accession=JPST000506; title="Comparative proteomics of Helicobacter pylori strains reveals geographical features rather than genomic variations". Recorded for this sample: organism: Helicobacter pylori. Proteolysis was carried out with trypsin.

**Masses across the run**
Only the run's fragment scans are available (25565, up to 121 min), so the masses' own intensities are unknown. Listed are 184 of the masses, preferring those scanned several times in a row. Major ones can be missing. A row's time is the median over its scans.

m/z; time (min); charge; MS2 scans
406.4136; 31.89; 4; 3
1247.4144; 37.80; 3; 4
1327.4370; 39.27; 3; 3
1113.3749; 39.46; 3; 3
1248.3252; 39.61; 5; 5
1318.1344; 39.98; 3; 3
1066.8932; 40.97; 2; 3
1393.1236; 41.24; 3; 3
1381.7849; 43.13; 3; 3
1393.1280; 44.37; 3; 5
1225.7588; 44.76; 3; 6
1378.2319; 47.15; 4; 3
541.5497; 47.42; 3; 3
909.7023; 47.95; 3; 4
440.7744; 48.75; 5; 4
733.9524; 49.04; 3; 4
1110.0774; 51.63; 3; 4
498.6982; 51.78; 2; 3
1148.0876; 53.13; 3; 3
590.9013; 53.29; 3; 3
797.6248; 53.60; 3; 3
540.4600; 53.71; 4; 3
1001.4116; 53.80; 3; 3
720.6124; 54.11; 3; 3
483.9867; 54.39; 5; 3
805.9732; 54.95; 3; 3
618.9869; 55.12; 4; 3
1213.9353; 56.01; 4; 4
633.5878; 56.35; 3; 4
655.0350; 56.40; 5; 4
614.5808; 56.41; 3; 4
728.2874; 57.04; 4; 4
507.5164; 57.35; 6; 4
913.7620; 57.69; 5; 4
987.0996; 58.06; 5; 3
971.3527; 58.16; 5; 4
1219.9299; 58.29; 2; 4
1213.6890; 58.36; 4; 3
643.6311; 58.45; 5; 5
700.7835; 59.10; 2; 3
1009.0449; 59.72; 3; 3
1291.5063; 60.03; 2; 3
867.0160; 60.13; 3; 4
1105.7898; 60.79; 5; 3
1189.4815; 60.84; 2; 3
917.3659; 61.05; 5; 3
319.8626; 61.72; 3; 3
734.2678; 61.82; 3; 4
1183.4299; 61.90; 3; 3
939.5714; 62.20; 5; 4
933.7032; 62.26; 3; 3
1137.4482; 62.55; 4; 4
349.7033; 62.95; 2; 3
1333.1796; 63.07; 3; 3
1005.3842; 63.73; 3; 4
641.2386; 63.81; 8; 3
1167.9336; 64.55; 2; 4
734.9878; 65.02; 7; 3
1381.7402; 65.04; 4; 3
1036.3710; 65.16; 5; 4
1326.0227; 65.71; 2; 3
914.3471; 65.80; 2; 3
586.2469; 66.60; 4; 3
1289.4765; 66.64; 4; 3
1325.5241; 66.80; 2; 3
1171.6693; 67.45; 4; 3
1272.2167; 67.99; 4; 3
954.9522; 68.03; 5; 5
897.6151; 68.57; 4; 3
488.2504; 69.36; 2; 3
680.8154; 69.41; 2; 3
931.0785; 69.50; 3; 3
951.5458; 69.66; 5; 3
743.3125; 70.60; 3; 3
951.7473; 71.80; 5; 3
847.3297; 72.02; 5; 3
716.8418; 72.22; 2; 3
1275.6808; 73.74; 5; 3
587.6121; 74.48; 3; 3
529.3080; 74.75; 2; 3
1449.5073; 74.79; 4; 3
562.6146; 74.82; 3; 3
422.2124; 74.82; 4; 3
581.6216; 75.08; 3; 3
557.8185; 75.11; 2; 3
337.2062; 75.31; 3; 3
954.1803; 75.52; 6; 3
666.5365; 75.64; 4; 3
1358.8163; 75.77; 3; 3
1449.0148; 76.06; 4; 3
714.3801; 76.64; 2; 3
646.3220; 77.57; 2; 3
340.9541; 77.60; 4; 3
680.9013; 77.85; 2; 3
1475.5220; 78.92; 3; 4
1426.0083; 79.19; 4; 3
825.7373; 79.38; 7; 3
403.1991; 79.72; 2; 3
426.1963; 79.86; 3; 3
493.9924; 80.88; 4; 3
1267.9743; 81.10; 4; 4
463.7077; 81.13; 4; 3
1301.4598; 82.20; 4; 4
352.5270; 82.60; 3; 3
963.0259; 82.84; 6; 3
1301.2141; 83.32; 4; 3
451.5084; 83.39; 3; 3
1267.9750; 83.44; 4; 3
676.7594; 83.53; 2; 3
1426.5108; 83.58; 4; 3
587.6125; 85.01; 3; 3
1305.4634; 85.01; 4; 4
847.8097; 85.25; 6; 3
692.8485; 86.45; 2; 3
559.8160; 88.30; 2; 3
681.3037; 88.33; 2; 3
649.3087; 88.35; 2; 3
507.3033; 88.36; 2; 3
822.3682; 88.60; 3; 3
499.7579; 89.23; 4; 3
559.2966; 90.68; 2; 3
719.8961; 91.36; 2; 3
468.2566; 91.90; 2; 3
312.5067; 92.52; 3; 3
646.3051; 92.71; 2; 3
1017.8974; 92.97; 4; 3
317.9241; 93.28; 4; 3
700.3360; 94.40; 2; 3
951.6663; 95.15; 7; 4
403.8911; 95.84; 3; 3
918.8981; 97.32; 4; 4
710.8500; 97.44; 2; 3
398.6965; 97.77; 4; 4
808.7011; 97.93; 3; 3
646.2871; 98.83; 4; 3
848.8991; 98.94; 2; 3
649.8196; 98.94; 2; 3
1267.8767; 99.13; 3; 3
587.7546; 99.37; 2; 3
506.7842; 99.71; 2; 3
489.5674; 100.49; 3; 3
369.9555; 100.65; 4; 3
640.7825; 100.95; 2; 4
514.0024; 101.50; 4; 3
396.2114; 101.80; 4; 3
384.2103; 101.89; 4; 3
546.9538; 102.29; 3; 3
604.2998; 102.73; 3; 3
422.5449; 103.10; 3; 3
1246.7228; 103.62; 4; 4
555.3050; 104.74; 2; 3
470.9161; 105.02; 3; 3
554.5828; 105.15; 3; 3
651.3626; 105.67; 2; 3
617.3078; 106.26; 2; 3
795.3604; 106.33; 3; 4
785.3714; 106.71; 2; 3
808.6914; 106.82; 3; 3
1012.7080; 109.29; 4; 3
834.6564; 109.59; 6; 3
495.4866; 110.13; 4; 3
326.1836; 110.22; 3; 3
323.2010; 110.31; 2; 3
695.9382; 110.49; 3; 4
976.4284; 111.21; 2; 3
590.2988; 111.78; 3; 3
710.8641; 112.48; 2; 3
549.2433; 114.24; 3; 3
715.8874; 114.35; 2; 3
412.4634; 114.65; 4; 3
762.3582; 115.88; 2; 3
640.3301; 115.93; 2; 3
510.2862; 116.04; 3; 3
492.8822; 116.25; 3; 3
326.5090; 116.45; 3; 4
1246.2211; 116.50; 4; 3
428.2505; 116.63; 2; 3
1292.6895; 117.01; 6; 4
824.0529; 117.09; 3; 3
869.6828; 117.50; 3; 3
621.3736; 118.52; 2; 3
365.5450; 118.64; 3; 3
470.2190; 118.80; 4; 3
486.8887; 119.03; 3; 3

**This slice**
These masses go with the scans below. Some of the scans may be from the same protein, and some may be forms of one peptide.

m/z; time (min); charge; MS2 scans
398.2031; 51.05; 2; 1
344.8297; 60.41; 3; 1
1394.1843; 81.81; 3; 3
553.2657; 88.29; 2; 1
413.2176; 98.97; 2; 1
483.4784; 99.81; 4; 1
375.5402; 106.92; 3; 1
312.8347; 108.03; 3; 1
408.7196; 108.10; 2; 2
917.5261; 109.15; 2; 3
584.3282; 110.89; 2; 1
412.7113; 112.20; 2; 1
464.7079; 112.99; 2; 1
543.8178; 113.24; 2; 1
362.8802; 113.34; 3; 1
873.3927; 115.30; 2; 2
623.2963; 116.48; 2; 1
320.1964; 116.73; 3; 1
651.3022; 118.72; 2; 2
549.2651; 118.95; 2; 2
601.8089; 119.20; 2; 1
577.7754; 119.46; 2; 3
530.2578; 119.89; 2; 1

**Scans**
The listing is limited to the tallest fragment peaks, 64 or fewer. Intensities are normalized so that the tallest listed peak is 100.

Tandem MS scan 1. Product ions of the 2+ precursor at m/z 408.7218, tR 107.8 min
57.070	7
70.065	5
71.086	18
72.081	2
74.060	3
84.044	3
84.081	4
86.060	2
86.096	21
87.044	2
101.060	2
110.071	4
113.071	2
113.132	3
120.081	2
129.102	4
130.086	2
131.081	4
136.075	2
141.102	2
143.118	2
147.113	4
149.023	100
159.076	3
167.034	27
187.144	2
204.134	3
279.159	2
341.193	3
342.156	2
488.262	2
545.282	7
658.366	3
Marked peaks: y1 +K (147.11); y2 +H[Carbamidomethyl] (341.19); y3 +F (488.26); y4 +G (545.28); y5 +L (658.37); b2 +GT (159.08); y1-H2O (129.10); y1-NH3 (130.09); a2 (131.08); T immonium (74.06); K-NH3 immonium (84.08); L/I immonium (86.10); H immonium (110.07); F immonium (120.08)
Shortlist: {"GTLGFH[Carbamidomethyl]K": "75%", "other": "25%"}
From: Ribonuclease J (rnj, Q9ZJI6), if the peptide is right

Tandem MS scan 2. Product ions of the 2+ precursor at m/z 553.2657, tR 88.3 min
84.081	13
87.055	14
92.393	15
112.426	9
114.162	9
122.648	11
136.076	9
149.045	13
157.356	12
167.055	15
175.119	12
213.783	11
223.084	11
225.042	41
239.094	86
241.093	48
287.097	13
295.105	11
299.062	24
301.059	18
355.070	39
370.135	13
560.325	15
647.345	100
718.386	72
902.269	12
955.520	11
Marked peaks: y1 +R (175.12); y5 (560.33); y6 +S (647.35); y7 +A (718.39); b3 +DGN (287.10); b4-H2O (370.14); N immonium (87.06)
Shortlist: {"DGNTASSNALR": "99%"}
From: 2-oxoacid:ferredoxin oxidoreductase subunit alpha (RGC53_05220, A0A293SDE7)

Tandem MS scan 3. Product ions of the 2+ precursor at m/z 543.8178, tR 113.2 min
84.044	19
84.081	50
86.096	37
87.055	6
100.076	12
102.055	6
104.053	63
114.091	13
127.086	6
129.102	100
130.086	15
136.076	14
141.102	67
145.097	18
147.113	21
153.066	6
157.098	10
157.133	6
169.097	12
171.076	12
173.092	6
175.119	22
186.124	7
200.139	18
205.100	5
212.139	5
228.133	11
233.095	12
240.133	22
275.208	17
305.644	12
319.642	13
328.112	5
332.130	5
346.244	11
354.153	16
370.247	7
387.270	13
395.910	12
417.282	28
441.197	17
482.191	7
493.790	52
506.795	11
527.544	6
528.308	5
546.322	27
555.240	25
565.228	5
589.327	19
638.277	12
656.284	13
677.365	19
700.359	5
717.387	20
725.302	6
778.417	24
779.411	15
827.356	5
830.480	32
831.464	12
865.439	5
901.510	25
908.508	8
Marked peaks: y1 +R (175.12); y3 +IV (387.27); y5 +SD (589.33); y6 +Q (717.39); y7 +I (830.48); y8 +A (901.51); b3 +K[Carbamidomethyl]AI (370.25); b6 +QSD (700.36); b2-NH3 (240.13); Q-NH3 immonium (84.04); L/I immonium (86.10)
Shortlist: {"K[Carbamidomethyl]AIQSDIVR": "50%", "[Carbamidomethyl]-KAIQSDIVR": "40%"}
From: Flagellin A (flaA, P0A0S1)

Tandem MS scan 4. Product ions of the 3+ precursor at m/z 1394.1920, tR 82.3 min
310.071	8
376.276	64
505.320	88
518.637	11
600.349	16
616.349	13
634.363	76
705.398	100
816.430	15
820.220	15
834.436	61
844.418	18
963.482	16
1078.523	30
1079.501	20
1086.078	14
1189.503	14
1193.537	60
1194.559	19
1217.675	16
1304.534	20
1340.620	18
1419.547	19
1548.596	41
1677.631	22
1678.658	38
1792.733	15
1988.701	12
Marked peaks: no ion series assigned
Shortlist: no peptide assigned

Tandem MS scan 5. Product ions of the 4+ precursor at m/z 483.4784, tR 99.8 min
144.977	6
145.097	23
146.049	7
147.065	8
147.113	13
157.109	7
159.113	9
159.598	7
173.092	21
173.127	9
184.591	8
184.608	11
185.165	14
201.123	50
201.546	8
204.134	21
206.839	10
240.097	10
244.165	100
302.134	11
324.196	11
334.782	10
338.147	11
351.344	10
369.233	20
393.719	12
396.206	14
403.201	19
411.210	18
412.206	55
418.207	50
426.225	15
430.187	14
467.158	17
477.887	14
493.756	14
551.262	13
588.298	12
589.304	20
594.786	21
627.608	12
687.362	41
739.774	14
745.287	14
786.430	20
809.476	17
Marked peaks: y1 +K (147.11); y5 (687.36); y6 +V (786.43); y6(2+) (393.72); y8(2+) +AE (493.76); y10(2+) +SD (594.79); b2 +TA (173.09); b3 +E (302.13); b4 +Q (430.19); a2 (145.10)
Shortlist: {"TAEQQNASDAEVSH[Carbamidomethyl]MKK": "45%", "TAEQQNASDAEVSHMK[Carbamidomethyl]K": "15%", "TAEQQNASDAEVSHM[Carbamidomethyl]KK": "5%", "other": "35%"}
From: DUF465 domain-containing protein (AA973_05620, A0A024C2Q9), if the peptide is right

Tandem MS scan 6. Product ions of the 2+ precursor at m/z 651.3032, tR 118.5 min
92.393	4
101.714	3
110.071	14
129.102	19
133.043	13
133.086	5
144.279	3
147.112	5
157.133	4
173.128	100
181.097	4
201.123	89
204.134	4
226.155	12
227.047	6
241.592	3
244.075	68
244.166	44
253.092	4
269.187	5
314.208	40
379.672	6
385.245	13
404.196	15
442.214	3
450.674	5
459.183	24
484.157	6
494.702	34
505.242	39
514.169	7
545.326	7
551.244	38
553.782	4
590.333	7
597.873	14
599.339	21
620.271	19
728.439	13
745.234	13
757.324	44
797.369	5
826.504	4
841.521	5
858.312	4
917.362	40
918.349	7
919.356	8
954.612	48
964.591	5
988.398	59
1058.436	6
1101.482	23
Marked peaks: y1 +K (147.11); y2 +P (244.17); y3 +C[Carbamidomethyl] (404.20); y4 +T (505.24); y5 +D (620.27); y6 +H (757.32); y7 +C[Carbamidomethyl] (917.36); y7(2+) (459.18); y8 +A (988.40); y8(2+) (494.70); y9 +I (1101.48); y9(2+) (551.24); b2 +SL (201.12); b3 +I (314.21); b4 +A (385.25); b7 +C[Carbamidomethyl]HD (797.37); b9 +TC[Carbamidomethyl] (1058.44); y1-H2O (129.10); y2-H2O (226.16); y7-NH3(2+) (450.67); a2 (173.13); internal HD (253.09); internal C[Carbamidomethyl]HDT (514.17); H immonium (110.07); C(cam) immonium (133.04)
Shortlist: {"SLIAC[Carbamidomethyl]HDTC[Carbamidomethyl]PK": "99%"}
From: Fumarate reductase iron-sulfur subunit (frdB, A0A0B2EXE0)

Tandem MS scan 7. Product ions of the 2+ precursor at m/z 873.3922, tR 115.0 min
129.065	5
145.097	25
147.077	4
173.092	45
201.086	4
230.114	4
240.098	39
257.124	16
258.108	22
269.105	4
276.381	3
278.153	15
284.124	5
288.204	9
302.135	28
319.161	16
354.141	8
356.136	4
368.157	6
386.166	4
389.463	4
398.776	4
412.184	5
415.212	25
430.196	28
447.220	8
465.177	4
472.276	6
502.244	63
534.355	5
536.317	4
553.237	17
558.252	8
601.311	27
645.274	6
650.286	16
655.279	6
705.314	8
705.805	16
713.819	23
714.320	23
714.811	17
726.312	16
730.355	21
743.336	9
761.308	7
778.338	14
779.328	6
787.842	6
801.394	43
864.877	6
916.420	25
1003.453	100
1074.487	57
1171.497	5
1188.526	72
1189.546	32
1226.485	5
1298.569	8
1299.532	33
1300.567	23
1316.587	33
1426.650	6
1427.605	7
Marked peaks: y2 +MK (278.15); y3 +H (415.21); y4 +S (502.24); y5 +V (601.31); y6 +E (730.36); y7 +A (801.39); y8 +D (916.42); y9 +S (1003.45); y10 +A (1074.49); y11 +N (1188.53); y12 +Q (1316.59); b2 +TA (173.09); b3 +E (302.14); b4 +Q (430.20); b5 +Q (558.25); b7 +NA (743.34); y11-NH3 (1171.50); y12-H2O (1298.57); y12-NH3(2+) (650.29); y13-H2O (1426.65); y13-H2O(2+) (713.82); y13-NH3(2+) (714.32); y14-H2O(2+) (778.34); b3-H2O (284.12); b4-H2O (412.18); b7-NH3 (726.31); a2 (145.10); precursor-NH3(2+) (864.88); internal AE (201.09); internal EQ-CO (230.11); internal EQ-H2O (240.10); internal QQ (257.12); internal EQ (258.11); internal HM (269.11); internal SHM (356.14); internal EQQ-H2O (368.16); internal EQQ (386.17)
Shortlist: {"TAEQQNASDAEVSHMK": "99%"}
From: DUF465 domain-containing protein (AA973_05620, A0A024C2Q9)

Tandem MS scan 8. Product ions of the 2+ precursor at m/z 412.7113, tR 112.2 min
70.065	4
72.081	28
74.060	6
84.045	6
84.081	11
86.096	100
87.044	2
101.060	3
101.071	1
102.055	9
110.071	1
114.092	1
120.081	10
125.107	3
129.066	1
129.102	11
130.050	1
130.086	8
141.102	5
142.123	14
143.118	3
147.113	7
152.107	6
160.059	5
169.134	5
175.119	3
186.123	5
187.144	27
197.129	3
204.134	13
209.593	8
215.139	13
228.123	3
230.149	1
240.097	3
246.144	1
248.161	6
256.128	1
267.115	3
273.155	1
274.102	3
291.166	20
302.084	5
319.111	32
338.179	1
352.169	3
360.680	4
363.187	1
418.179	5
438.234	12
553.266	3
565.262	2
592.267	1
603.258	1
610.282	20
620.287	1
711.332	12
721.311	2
Marked peaks: no ion series assigned
Shortlist: no reliable match

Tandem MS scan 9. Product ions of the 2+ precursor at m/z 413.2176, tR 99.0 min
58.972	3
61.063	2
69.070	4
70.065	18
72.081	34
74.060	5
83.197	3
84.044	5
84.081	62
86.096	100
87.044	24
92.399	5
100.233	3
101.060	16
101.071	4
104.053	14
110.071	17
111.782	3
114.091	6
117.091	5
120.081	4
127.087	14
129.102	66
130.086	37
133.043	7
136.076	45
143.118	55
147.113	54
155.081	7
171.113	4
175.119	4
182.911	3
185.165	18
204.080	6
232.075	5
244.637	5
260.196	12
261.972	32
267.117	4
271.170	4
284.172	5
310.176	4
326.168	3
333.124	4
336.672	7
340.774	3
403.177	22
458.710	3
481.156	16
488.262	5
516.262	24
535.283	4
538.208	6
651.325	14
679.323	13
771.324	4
Marked peaks: no ion series assigned
Shortlist: no peptide assigned

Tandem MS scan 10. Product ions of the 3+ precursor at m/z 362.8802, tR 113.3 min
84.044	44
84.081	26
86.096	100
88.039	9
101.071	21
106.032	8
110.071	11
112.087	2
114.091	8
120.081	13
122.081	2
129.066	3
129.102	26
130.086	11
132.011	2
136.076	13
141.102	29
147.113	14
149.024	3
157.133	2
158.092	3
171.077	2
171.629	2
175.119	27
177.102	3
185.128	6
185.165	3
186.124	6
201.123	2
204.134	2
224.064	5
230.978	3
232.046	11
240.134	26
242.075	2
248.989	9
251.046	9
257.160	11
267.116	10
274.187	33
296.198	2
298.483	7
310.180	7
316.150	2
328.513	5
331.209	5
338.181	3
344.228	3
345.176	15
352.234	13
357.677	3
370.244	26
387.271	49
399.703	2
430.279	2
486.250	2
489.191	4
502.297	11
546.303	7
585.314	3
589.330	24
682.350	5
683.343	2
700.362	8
Marked peaks: y1 +R (175.12); y2 +V (274.19); y3 +I (387.27); y4 +D (502.30); y5 +S (589.33); b1 +[Carbamidomethyl]-K (186.12); b2 +A (257.16); b3 +I (370.24); b6 +QSD (700.36); y1-NH3 (158.09); b2-NH3 (240.13); b2-H2O(2+) (120.08); b3-H2O (352.23); b6-H2O (682.35); internal AI-CO (157.13); internal AI (185.13); internal SDI (316.15); Q-NH3 immonium (84.04); K-NH3 immonium (84.08); L/I immonium (86.10); D immonium (88.04); Q immonium (101.07); R-NH3 immonium (112.09)
Shortlist: {"[Carbamidomethyl]-KAIQSDIVR": "65%", "K[Carbamidomethyl]AIQSDIVR": "15%", "other": "20%"}
From: Flagellin A (flaA, P0A0S1), if the peptide is right

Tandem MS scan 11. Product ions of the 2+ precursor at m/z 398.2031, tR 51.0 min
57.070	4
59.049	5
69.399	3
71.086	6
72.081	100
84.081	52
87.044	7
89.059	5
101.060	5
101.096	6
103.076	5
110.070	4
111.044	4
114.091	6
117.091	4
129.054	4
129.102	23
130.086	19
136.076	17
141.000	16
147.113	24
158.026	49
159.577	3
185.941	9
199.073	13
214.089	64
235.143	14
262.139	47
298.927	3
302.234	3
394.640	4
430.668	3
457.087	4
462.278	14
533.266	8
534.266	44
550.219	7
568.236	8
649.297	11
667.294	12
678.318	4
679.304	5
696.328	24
Marked peaks: y1 +K (147.11); y2 +D (262.14); b5 (534.27); b6 +D (649.30); y1-H2O (129.10); y1-NH3 (130.09); K-NH3 immonium (84.08)
Shortlist: {"KGSFNDK": "35%", "other": "65%"}
From: UvrABC system protein A (uvrA, Q9ZLD6), if the peptide is right

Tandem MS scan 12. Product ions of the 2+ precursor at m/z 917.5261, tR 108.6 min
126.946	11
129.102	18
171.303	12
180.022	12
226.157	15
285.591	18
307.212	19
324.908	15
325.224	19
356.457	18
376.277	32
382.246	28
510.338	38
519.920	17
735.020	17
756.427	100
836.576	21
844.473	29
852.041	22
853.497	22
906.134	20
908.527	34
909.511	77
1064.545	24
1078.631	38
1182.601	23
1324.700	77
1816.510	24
Marked peaks: y7 (756.43); y12 (1324.70); b2 +KP (226.16); b3 +V (325.22); b4 +K[Carbamidomethyl] (510.34); b9 (1078.63); b15(2+) (844.47); y1-H2O (129.10); b3-H2O (307.21); precursor-H2O(2+) (908.53); internal PVK[Carbamidomethyl] (382.25)
Shortlist: {"KPVK[Carbamidomethyl]PVKEDPQELAAK": "35%", "other": "65%"}
From: Peptidase S41 (B0X56_03870, A0ABD6QXG8), if the peptide is right

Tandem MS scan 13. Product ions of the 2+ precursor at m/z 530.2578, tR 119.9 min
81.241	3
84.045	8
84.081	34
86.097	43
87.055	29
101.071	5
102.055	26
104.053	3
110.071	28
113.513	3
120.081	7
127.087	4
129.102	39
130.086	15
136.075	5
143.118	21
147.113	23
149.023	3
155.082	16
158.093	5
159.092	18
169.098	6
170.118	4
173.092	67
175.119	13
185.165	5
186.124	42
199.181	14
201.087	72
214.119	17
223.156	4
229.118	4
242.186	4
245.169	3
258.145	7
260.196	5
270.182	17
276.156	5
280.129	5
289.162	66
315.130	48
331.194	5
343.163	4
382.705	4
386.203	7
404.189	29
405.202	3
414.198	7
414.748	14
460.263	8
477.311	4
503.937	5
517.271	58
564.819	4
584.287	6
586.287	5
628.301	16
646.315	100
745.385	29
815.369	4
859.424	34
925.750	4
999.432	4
Marked peaks: y1 +R (175.12); y3 +GG (289.16); y4 +D (404.19); y5 +I (517.27); y6 +E (646.32); y7 +V (745.39); y8 +N (859.42); b2 +AE (201.09); b3 +N (315.13); b4 +V (414.20); y1-NH3 (158.09); y6-H2O (628.30); a2 (173.09); a4 (386.20); internal NV-CO (186.12); internal NV (214.12); internal VE (229.12); internal ENV (343.16); E-H2O immonium (84.05); L/I immonium (86.10); N immonium (87.06); E immonium (102.06)
Shortlist: {"AENVEIDGGR": "99%"}
From: Efflux RND transporter permease subunit HefC (hefC, A0A7K1P0W8)

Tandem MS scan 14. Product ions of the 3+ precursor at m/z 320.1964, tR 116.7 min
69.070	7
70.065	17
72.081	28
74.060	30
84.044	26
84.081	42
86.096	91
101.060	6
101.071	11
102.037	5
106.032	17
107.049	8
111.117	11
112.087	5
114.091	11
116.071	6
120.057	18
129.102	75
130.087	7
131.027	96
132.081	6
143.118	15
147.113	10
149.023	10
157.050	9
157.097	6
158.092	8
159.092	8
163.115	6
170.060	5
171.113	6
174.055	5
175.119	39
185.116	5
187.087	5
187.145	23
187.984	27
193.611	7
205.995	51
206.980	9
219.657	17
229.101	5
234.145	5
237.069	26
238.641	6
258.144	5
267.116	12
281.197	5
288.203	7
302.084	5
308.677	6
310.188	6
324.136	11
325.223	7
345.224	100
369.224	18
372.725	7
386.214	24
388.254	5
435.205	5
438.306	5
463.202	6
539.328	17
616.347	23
Marked peaks: y1 +K (147.11); y1(2+) (74.06); y3 +LQ (388.25); y5 +PM (616.35); y5(2+) (308.68); y6(2+) +K (372.73); y1-H2O (129.10); y1-NH3 (130.09); y2-NH3 (258.14); b3-H2O (325.22); b3-H2O(2+) (163.12); a2 (187.15); P immonium (70.07); Q-NH3 immonium (84.04); K-NH3 immonium (84.08); L/I immonium (86.10); Q immonium (101.07)
Shortlist: {"TIKPMLQK": "90%"}
From: Efflux RND transporter permease subunit HefC (hefC, A0A7K1P0W8)

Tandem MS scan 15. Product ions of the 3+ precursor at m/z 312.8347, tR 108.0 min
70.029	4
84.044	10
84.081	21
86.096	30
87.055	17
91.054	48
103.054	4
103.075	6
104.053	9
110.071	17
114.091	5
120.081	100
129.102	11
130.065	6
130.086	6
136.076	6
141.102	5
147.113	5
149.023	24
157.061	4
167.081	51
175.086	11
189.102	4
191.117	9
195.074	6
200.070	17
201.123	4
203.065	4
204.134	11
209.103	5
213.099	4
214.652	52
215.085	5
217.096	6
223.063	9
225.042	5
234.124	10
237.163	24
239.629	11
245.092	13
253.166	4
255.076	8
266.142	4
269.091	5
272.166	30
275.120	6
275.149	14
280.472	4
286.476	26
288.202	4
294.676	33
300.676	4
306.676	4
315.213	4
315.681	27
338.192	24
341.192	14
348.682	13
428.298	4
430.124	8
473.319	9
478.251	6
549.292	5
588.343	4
Marked peaks: no ion series assigned
Shortlist: none found

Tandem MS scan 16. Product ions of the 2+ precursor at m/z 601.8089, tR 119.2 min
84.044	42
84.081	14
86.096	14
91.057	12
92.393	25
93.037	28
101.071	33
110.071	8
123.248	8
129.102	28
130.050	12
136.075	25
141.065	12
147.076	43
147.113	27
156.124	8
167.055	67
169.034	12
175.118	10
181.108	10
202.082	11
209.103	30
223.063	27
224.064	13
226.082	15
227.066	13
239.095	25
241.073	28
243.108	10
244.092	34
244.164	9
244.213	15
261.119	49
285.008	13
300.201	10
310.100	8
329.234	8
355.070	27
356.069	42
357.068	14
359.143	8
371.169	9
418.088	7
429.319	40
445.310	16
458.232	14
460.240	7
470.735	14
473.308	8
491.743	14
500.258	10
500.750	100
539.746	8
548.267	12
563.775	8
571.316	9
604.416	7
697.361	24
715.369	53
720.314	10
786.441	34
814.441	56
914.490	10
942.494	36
Marked peaks: y1 +Q (147.08); y2 +N (261.12); b4 (458.23); b5 +L (571.32); b7 +GS (715.37); b8 +V (814.44); b9 +Q (942.49); y1-NH3 (130.05); y2-H2O (243.11); y2-NH3 (244.09); b7-H2O (697.36); a8 (786.44); Q-NH3 immonium (84.04); L/I immonium (86.10); Q immonium (101.07)
Shortlist: {"VRSDLGSVQNQ": "99%"}
From: Flagellin A (flaA, P0A0S1)

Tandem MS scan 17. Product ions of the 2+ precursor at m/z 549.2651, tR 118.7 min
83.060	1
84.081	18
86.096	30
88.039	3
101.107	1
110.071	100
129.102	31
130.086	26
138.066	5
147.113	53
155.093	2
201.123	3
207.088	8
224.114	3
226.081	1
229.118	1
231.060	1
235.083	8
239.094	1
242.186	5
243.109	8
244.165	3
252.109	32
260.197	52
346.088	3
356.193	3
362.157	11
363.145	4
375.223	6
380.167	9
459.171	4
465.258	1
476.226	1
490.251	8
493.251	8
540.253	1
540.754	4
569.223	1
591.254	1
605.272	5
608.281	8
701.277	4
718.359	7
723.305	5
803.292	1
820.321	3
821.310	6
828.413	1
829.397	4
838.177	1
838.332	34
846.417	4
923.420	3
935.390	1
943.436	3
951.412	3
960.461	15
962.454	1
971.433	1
Marked peaks: y1 +K (147.11); y2 +I (260.20); y3 +D (375.22); y4 +D (490.25); y5 +D (605.27); y6 +L (718.36); y7 +Q (846.42); y8 +N (960.46); b2 +HN (252.11); b3 +Q (380.17); b4 +L (493.25); b5 +D (608.28); b6 +D (723.31); b6(2+) (362.16); b7 +D (838.33); b8 +I (951.41); y1-H2O (129.10); y1-NH3 (130.09); y2-H2O (242.19); y7-H2O (828.41); y7-NH3 (829.40); y8-NH3 (943.44); b2-NH3 (235.08); b3-NH3 (363.15); b4-NH3 (476.23); b5-NH3 (591.25); b7-H2O (820.32); b7-NH3 (821.31); a2 (224.11); a4 (465.26); a8 (923.42); precursor-NH3(2+) (540.75); internal LD-CO (201.12); internal LD (229.12); internal DD (231.06); internal NQ (243.11); internal DDD (346.09); internal NQL (356.19); internal LDDD (459.17); K-NH3 immonium (84.08); L/I immonium (86.10); D immonium (88.04); K immonium (101.11); H immonium (110.07)
Shortlist: {"HNQLDDDIK": "99%"}
From: DUF465 domain-containing protein (AA973_05620, A0A024C2Q9)

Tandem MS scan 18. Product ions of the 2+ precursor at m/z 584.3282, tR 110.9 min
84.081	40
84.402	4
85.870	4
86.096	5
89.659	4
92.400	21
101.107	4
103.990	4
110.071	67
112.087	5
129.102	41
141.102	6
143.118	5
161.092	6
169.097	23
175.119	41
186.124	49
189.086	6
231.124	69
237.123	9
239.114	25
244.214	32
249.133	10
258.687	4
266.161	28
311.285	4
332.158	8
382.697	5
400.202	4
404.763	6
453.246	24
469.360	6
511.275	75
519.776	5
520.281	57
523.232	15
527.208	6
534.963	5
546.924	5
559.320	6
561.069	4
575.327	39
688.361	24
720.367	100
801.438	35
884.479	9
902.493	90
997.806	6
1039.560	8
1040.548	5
Marked peaks: y1 +R (175.12); y5 (559.32); y6 +E (688.36); y8 +TI (902.49); y9 +H (1039.56); y9(2+) (520.28); b2 +KH (266.16); y8-H2O (884.48); y9-H2O(2+) (511.28); b2-NH3 (249.13); a1 (101.11); precursor-H2O(2+) (575.33); internal HT (239.11); K-NH3 immonium (84.08); L/I immonium (86.10); H immonium (110.07); R-NH3 immonium (112.09)
Shortlist: {"KHTIEAVVDR": "99%"}
From: UvrABC system protein A (uvrA, Q9ZLD6)

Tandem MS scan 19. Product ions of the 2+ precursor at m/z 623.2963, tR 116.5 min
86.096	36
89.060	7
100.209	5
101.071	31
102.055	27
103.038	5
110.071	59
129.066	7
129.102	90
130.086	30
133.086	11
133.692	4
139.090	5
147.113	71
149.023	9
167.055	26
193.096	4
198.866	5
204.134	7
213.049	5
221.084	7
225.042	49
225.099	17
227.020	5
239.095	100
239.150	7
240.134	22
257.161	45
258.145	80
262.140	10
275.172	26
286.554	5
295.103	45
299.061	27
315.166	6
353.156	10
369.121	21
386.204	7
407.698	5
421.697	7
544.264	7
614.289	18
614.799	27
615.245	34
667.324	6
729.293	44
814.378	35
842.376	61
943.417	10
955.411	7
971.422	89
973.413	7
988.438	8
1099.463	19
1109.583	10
Marked peaks: y1 +K (147.11); y2 +Q (275.17); y8(2+) (544.26); b3 +TGH[Carbamidomethyl] (353.16); b5 +FD (615.25); b6 +N (729.29); b7 +L (842.38); b7(2+) (421.70); b8 +E (971.42); y1-H2O (129.10); y1-NH3 (130.09); y2-H2O (257.16); y2-NH3 (258.15); y3-H2O (386.20); a7 (814.38); precursor-H2O(2+) (614.29); L/I immonium (86.10); Q immonium (101.07); E immonium (102.06); H immonium (110.07)
Shortlist: {"TGH[Carbamidomethyl]FDNLEQK": "70%", "[Carbamidomethyl]-TGHFDNLEQK": "5%", "other": "25%"}
From: Cag pathogenicity island protein (cagA, Q8KZI6), if the peptide is right

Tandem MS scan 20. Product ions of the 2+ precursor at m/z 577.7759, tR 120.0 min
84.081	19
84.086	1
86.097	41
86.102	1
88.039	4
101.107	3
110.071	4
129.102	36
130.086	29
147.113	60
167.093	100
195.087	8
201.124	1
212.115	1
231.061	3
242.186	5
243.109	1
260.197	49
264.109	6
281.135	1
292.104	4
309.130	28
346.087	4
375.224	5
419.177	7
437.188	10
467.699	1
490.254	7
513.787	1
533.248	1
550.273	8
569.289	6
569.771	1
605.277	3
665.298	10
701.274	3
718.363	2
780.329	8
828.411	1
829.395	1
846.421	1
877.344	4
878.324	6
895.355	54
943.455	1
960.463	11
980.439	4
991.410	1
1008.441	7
Against scan 17, this peptide measures about 57.02 Da heavier. Recurring here: scan 17's y1, y2, y3, y4, y5, y6, y7 and y8. Shifted by that mass: scan 17's b2 to 309.13, b3 to 437.19, b4 to 550.27, b5 to 665.30, b6 to 780.33.
Marked peaks: y1 +K (147.11); y2 +I (260.20); y3 +D (375.22); y4 +D (490.25); y5 +D (605.28); y6 +L (718.36); y7 +Q (846.42); y8 +N (960.46); b1 +[Carbamidomethyl]-H (195.09); b2 +N (309.13); b3 +Q (437.19); b4 +L (550.27); b5 +D (665.30); b6 +D (780.33); b7 +D (895.36); b8 +I (1008.44); y1-H2O (129.10); y1-NH3 (130.09); y2-H2O (242.19); y7-H2O (828.41); y7-NH3 (829.40); b2-NH3 (292.10); b3-H2O (419.18); b4-NH3 (533.25); b7-H2O (877.34); b7-NH3 (878.32); b8-NH3 (991.41); a1 (167.09); a2 (281.14); a8 (980.44); internal DD (231.06); internal NQ (243.11); internal DDD (346.09); K-NH3 immonium (84.08); L/I immonium (86.10); D immonium (88.04); K immonium (101.11); H immonium (110.07)
Shortlist: {"[Carbamidomethyl]-HNQLDDDIK": "55%", "H[Carbamidomethyl]NQLDDDIK": "35%"}
From: DUF465 domain-containing protein (AA973_05620, A0A024C2Q9)

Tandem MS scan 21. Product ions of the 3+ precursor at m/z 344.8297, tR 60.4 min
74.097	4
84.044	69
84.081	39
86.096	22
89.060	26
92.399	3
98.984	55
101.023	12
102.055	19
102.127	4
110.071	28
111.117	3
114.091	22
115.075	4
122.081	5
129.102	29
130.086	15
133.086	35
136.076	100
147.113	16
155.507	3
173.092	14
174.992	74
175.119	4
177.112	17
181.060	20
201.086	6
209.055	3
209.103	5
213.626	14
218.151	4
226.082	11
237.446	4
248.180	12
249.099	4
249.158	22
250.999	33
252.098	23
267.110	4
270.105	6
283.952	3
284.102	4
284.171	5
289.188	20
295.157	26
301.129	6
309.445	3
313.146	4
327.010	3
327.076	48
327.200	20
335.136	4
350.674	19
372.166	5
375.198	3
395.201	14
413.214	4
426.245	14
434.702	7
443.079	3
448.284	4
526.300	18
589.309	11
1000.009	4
Marked peaks: y1 +K (147.11); y2 +A (218.15); y3 +A (289.19); y4 +H (426.25); y4(2+) (213.63); y5 +Y (589.31); y5(2+) (295.16); y7(2+) +AE (395.20); y1-H2O (129.10); y1-NH3 (130.09); y6-H2O(2+) (350.67); b2-H2O (226.08); a1 (102.06); internal YHA (372.17); E-H2O immonium (84.04); K-NH3 immonium (84.08); H immonium (110.07); Y immonium (136.08)
Shortlist: {"ENAEYHAAK": "99%"}
From: Transcription elongation factor GreA (greA, A0AAE7DTQ2)

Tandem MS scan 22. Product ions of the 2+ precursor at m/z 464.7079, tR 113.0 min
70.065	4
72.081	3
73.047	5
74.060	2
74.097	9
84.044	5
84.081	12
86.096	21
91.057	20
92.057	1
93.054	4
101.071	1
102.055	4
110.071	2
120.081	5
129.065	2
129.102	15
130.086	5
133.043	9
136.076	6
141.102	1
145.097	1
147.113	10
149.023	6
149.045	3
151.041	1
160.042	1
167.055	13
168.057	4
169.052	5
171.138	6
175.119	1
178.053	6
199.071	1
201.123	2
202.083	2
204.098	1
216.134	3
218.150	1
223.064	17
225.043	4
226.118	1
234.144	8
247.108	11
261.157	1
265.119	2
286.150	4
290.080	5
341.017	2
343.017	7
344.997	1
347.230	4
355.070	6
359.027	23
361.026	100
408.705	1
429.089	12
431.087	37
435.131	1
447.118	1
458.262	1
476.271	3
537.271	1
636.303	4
Marked peaks: y1 +K (147.11); y2 +S (234.14); y3 +L (347.23); y4 +E (476.27); y5 +C[Carbamidomethyl] (636.30); y1-H2O (129.10); y1-NH3 (130.09); y2-H2O (216.13); y4-H2O (458.26); b3-H2O (435.13); a1 (102.06); a2 (265.12); E-H2O immonium (84.04); K-NH3 immonium (84.08); L/I immonium (86.10); C(cam) immonium (133.04); Y immonium (136.08)
Shortlist: {"EYC[Carbamidomethyl]ELSK": "90%"}
From: Methyltransferase (BB413_02815, A0A2A6XE98)

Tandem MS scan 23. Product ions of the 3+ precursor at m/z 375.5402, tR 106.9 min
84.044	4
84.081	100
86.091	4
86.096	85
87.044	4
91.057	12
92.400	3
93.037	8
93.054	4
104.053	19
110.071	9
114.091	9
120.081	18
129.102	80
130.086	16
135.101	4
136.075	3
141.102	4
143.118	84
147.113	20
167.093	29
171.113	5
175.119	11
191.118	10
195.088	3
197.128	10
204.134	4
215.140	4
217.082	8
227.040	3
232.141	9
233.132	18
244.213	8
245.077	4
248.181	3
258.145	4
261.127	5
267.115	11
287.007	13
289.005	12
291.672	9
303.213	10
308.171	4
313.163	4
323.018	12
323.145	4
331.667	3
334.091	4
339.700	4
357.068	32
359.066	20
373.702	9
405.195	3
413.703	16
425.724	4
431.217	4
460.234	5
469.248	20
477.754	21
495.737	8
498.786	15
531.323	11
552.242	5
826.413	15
Marked peaks: y1 +K (147.11); y3 +H[Carbamidomethyl]Q (469.25); y4(2+) +L (291.67); y6 +DE (826.41); y6(2+) (413.70); y7(2+) +K (477.75); b2 +GL (171.11); b7(2+) (425.72); y1-H2O (129.10); y1-NH3 (130.09); y2-NH3 (258.15); y6-NH3(2+) (405.20); b3-H2O(2+) (141.10); a2 (143.12); internal DELH[Carbamidomethyl] (552.24); E-H2O immonium (84.04); K-NH3 immonium (84.08); L/I immonium (86.10); H immonium (110.07)
Shortlist: {"GLKDELH[Carbamidomethyl]QK": "75%", "other": "25%"}
From: Citrate synthase (gltA, P56062), if the peptide is right

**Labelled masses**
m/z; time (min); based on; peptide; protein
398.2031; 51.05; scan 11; KGSFNDK (only a guess); uvrA, if the peptide is right
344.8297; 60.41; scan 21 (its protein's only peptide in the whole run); ENAEYHAAK; greA (rests on one peptide)
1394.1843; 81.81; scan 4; unknown; -
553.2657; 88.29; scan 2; DGNTASSNALR; 2-oxoacid:ferredoxin oxidoreductase subunit alpha (A0A293SDE7)
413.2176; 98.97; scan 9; unknown; -
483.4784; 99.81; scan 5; TAEQQNASDAEVSH[Carbamidomethyl]MKK (only a guess); DUF465 domain-containing protein (A0A024C2Q9), if the peptide is right
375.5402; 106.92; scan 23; GLKDELH[Carbamidomethyl]QK (uncertain); gltA, if the peptide is right
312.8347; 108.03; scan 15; unknown; -
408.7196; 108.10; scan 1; GTLGFH[Carbamidomethyl]K (uncertain); rnj, if the peptide is right
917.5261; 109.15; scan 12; KPVK[Carbamidomethyl]PVKEDPQELAAK (only a guess); Peptidase S41 (A0ABD6QXG8), if the peptide is right
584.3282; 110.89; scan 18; KHTIEAVVDR; uvrA
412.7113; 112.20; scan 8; unknown; -
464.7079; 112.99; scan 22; EYC[Carbamidomethyl]ELSK; Methyltransferase (A0A2A6XE98)
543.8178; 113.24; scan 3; K[Carbamidomethyl]AIQSDIVR (site uncertain); flaA
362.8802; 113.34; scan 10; [Carbamidomethyl]-KAIQSDIVR (uncertain); flaA, if the peptide is right
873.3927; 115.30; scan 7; TAEQQNASDAEVSHMK; DUF465 domain-containing protein (A0A024C2Q9)
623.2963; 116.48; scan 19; TGH[Carbamidomethyl]FDNLEQK (uncertain); cagA, if the peptide is right
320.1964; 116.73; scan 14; TIKPMLQK; hefC
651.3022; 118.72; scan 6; SLIAC[Carbamidomethyl]HDTC[Carbamidomethyl]PK; frdB
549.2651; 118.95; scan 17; HNQLDDDIK; DUF465 domain-containing protein (A0A024C2Q9)
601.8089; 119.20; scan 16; VRSDLGSVQNQ; flaA
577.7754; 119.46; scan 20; [Carbamidomethyl]-HNQLDDDIK (site uncertain); DUF465 domain-containing protein (A0A024C2Q9)
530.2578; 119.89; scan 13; AENVEIDGGR; hefC

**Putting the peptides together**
- Scans 3 and 16: 2 peptides of Flagellin A (flaA, P0A0S1). These scans cover residues 110-118 and 437-447 of its 510 residues. Scan 10 may belong here too.
- Scans 7, 17 and 20: 2 peptides of DUF465 domain-containing protein (AA973_05620, A0A024C2Q9). These scans cover residues 26-50 of its 76 residues. Scan 5 may belong here too.
- Scans 13 and 14: 2 peptides of Efflux RND transporter permease subunit HefC (hefC, A0A7K1P0W8). These scans cover residues 157-164 and 206-215 of its 1026 residues.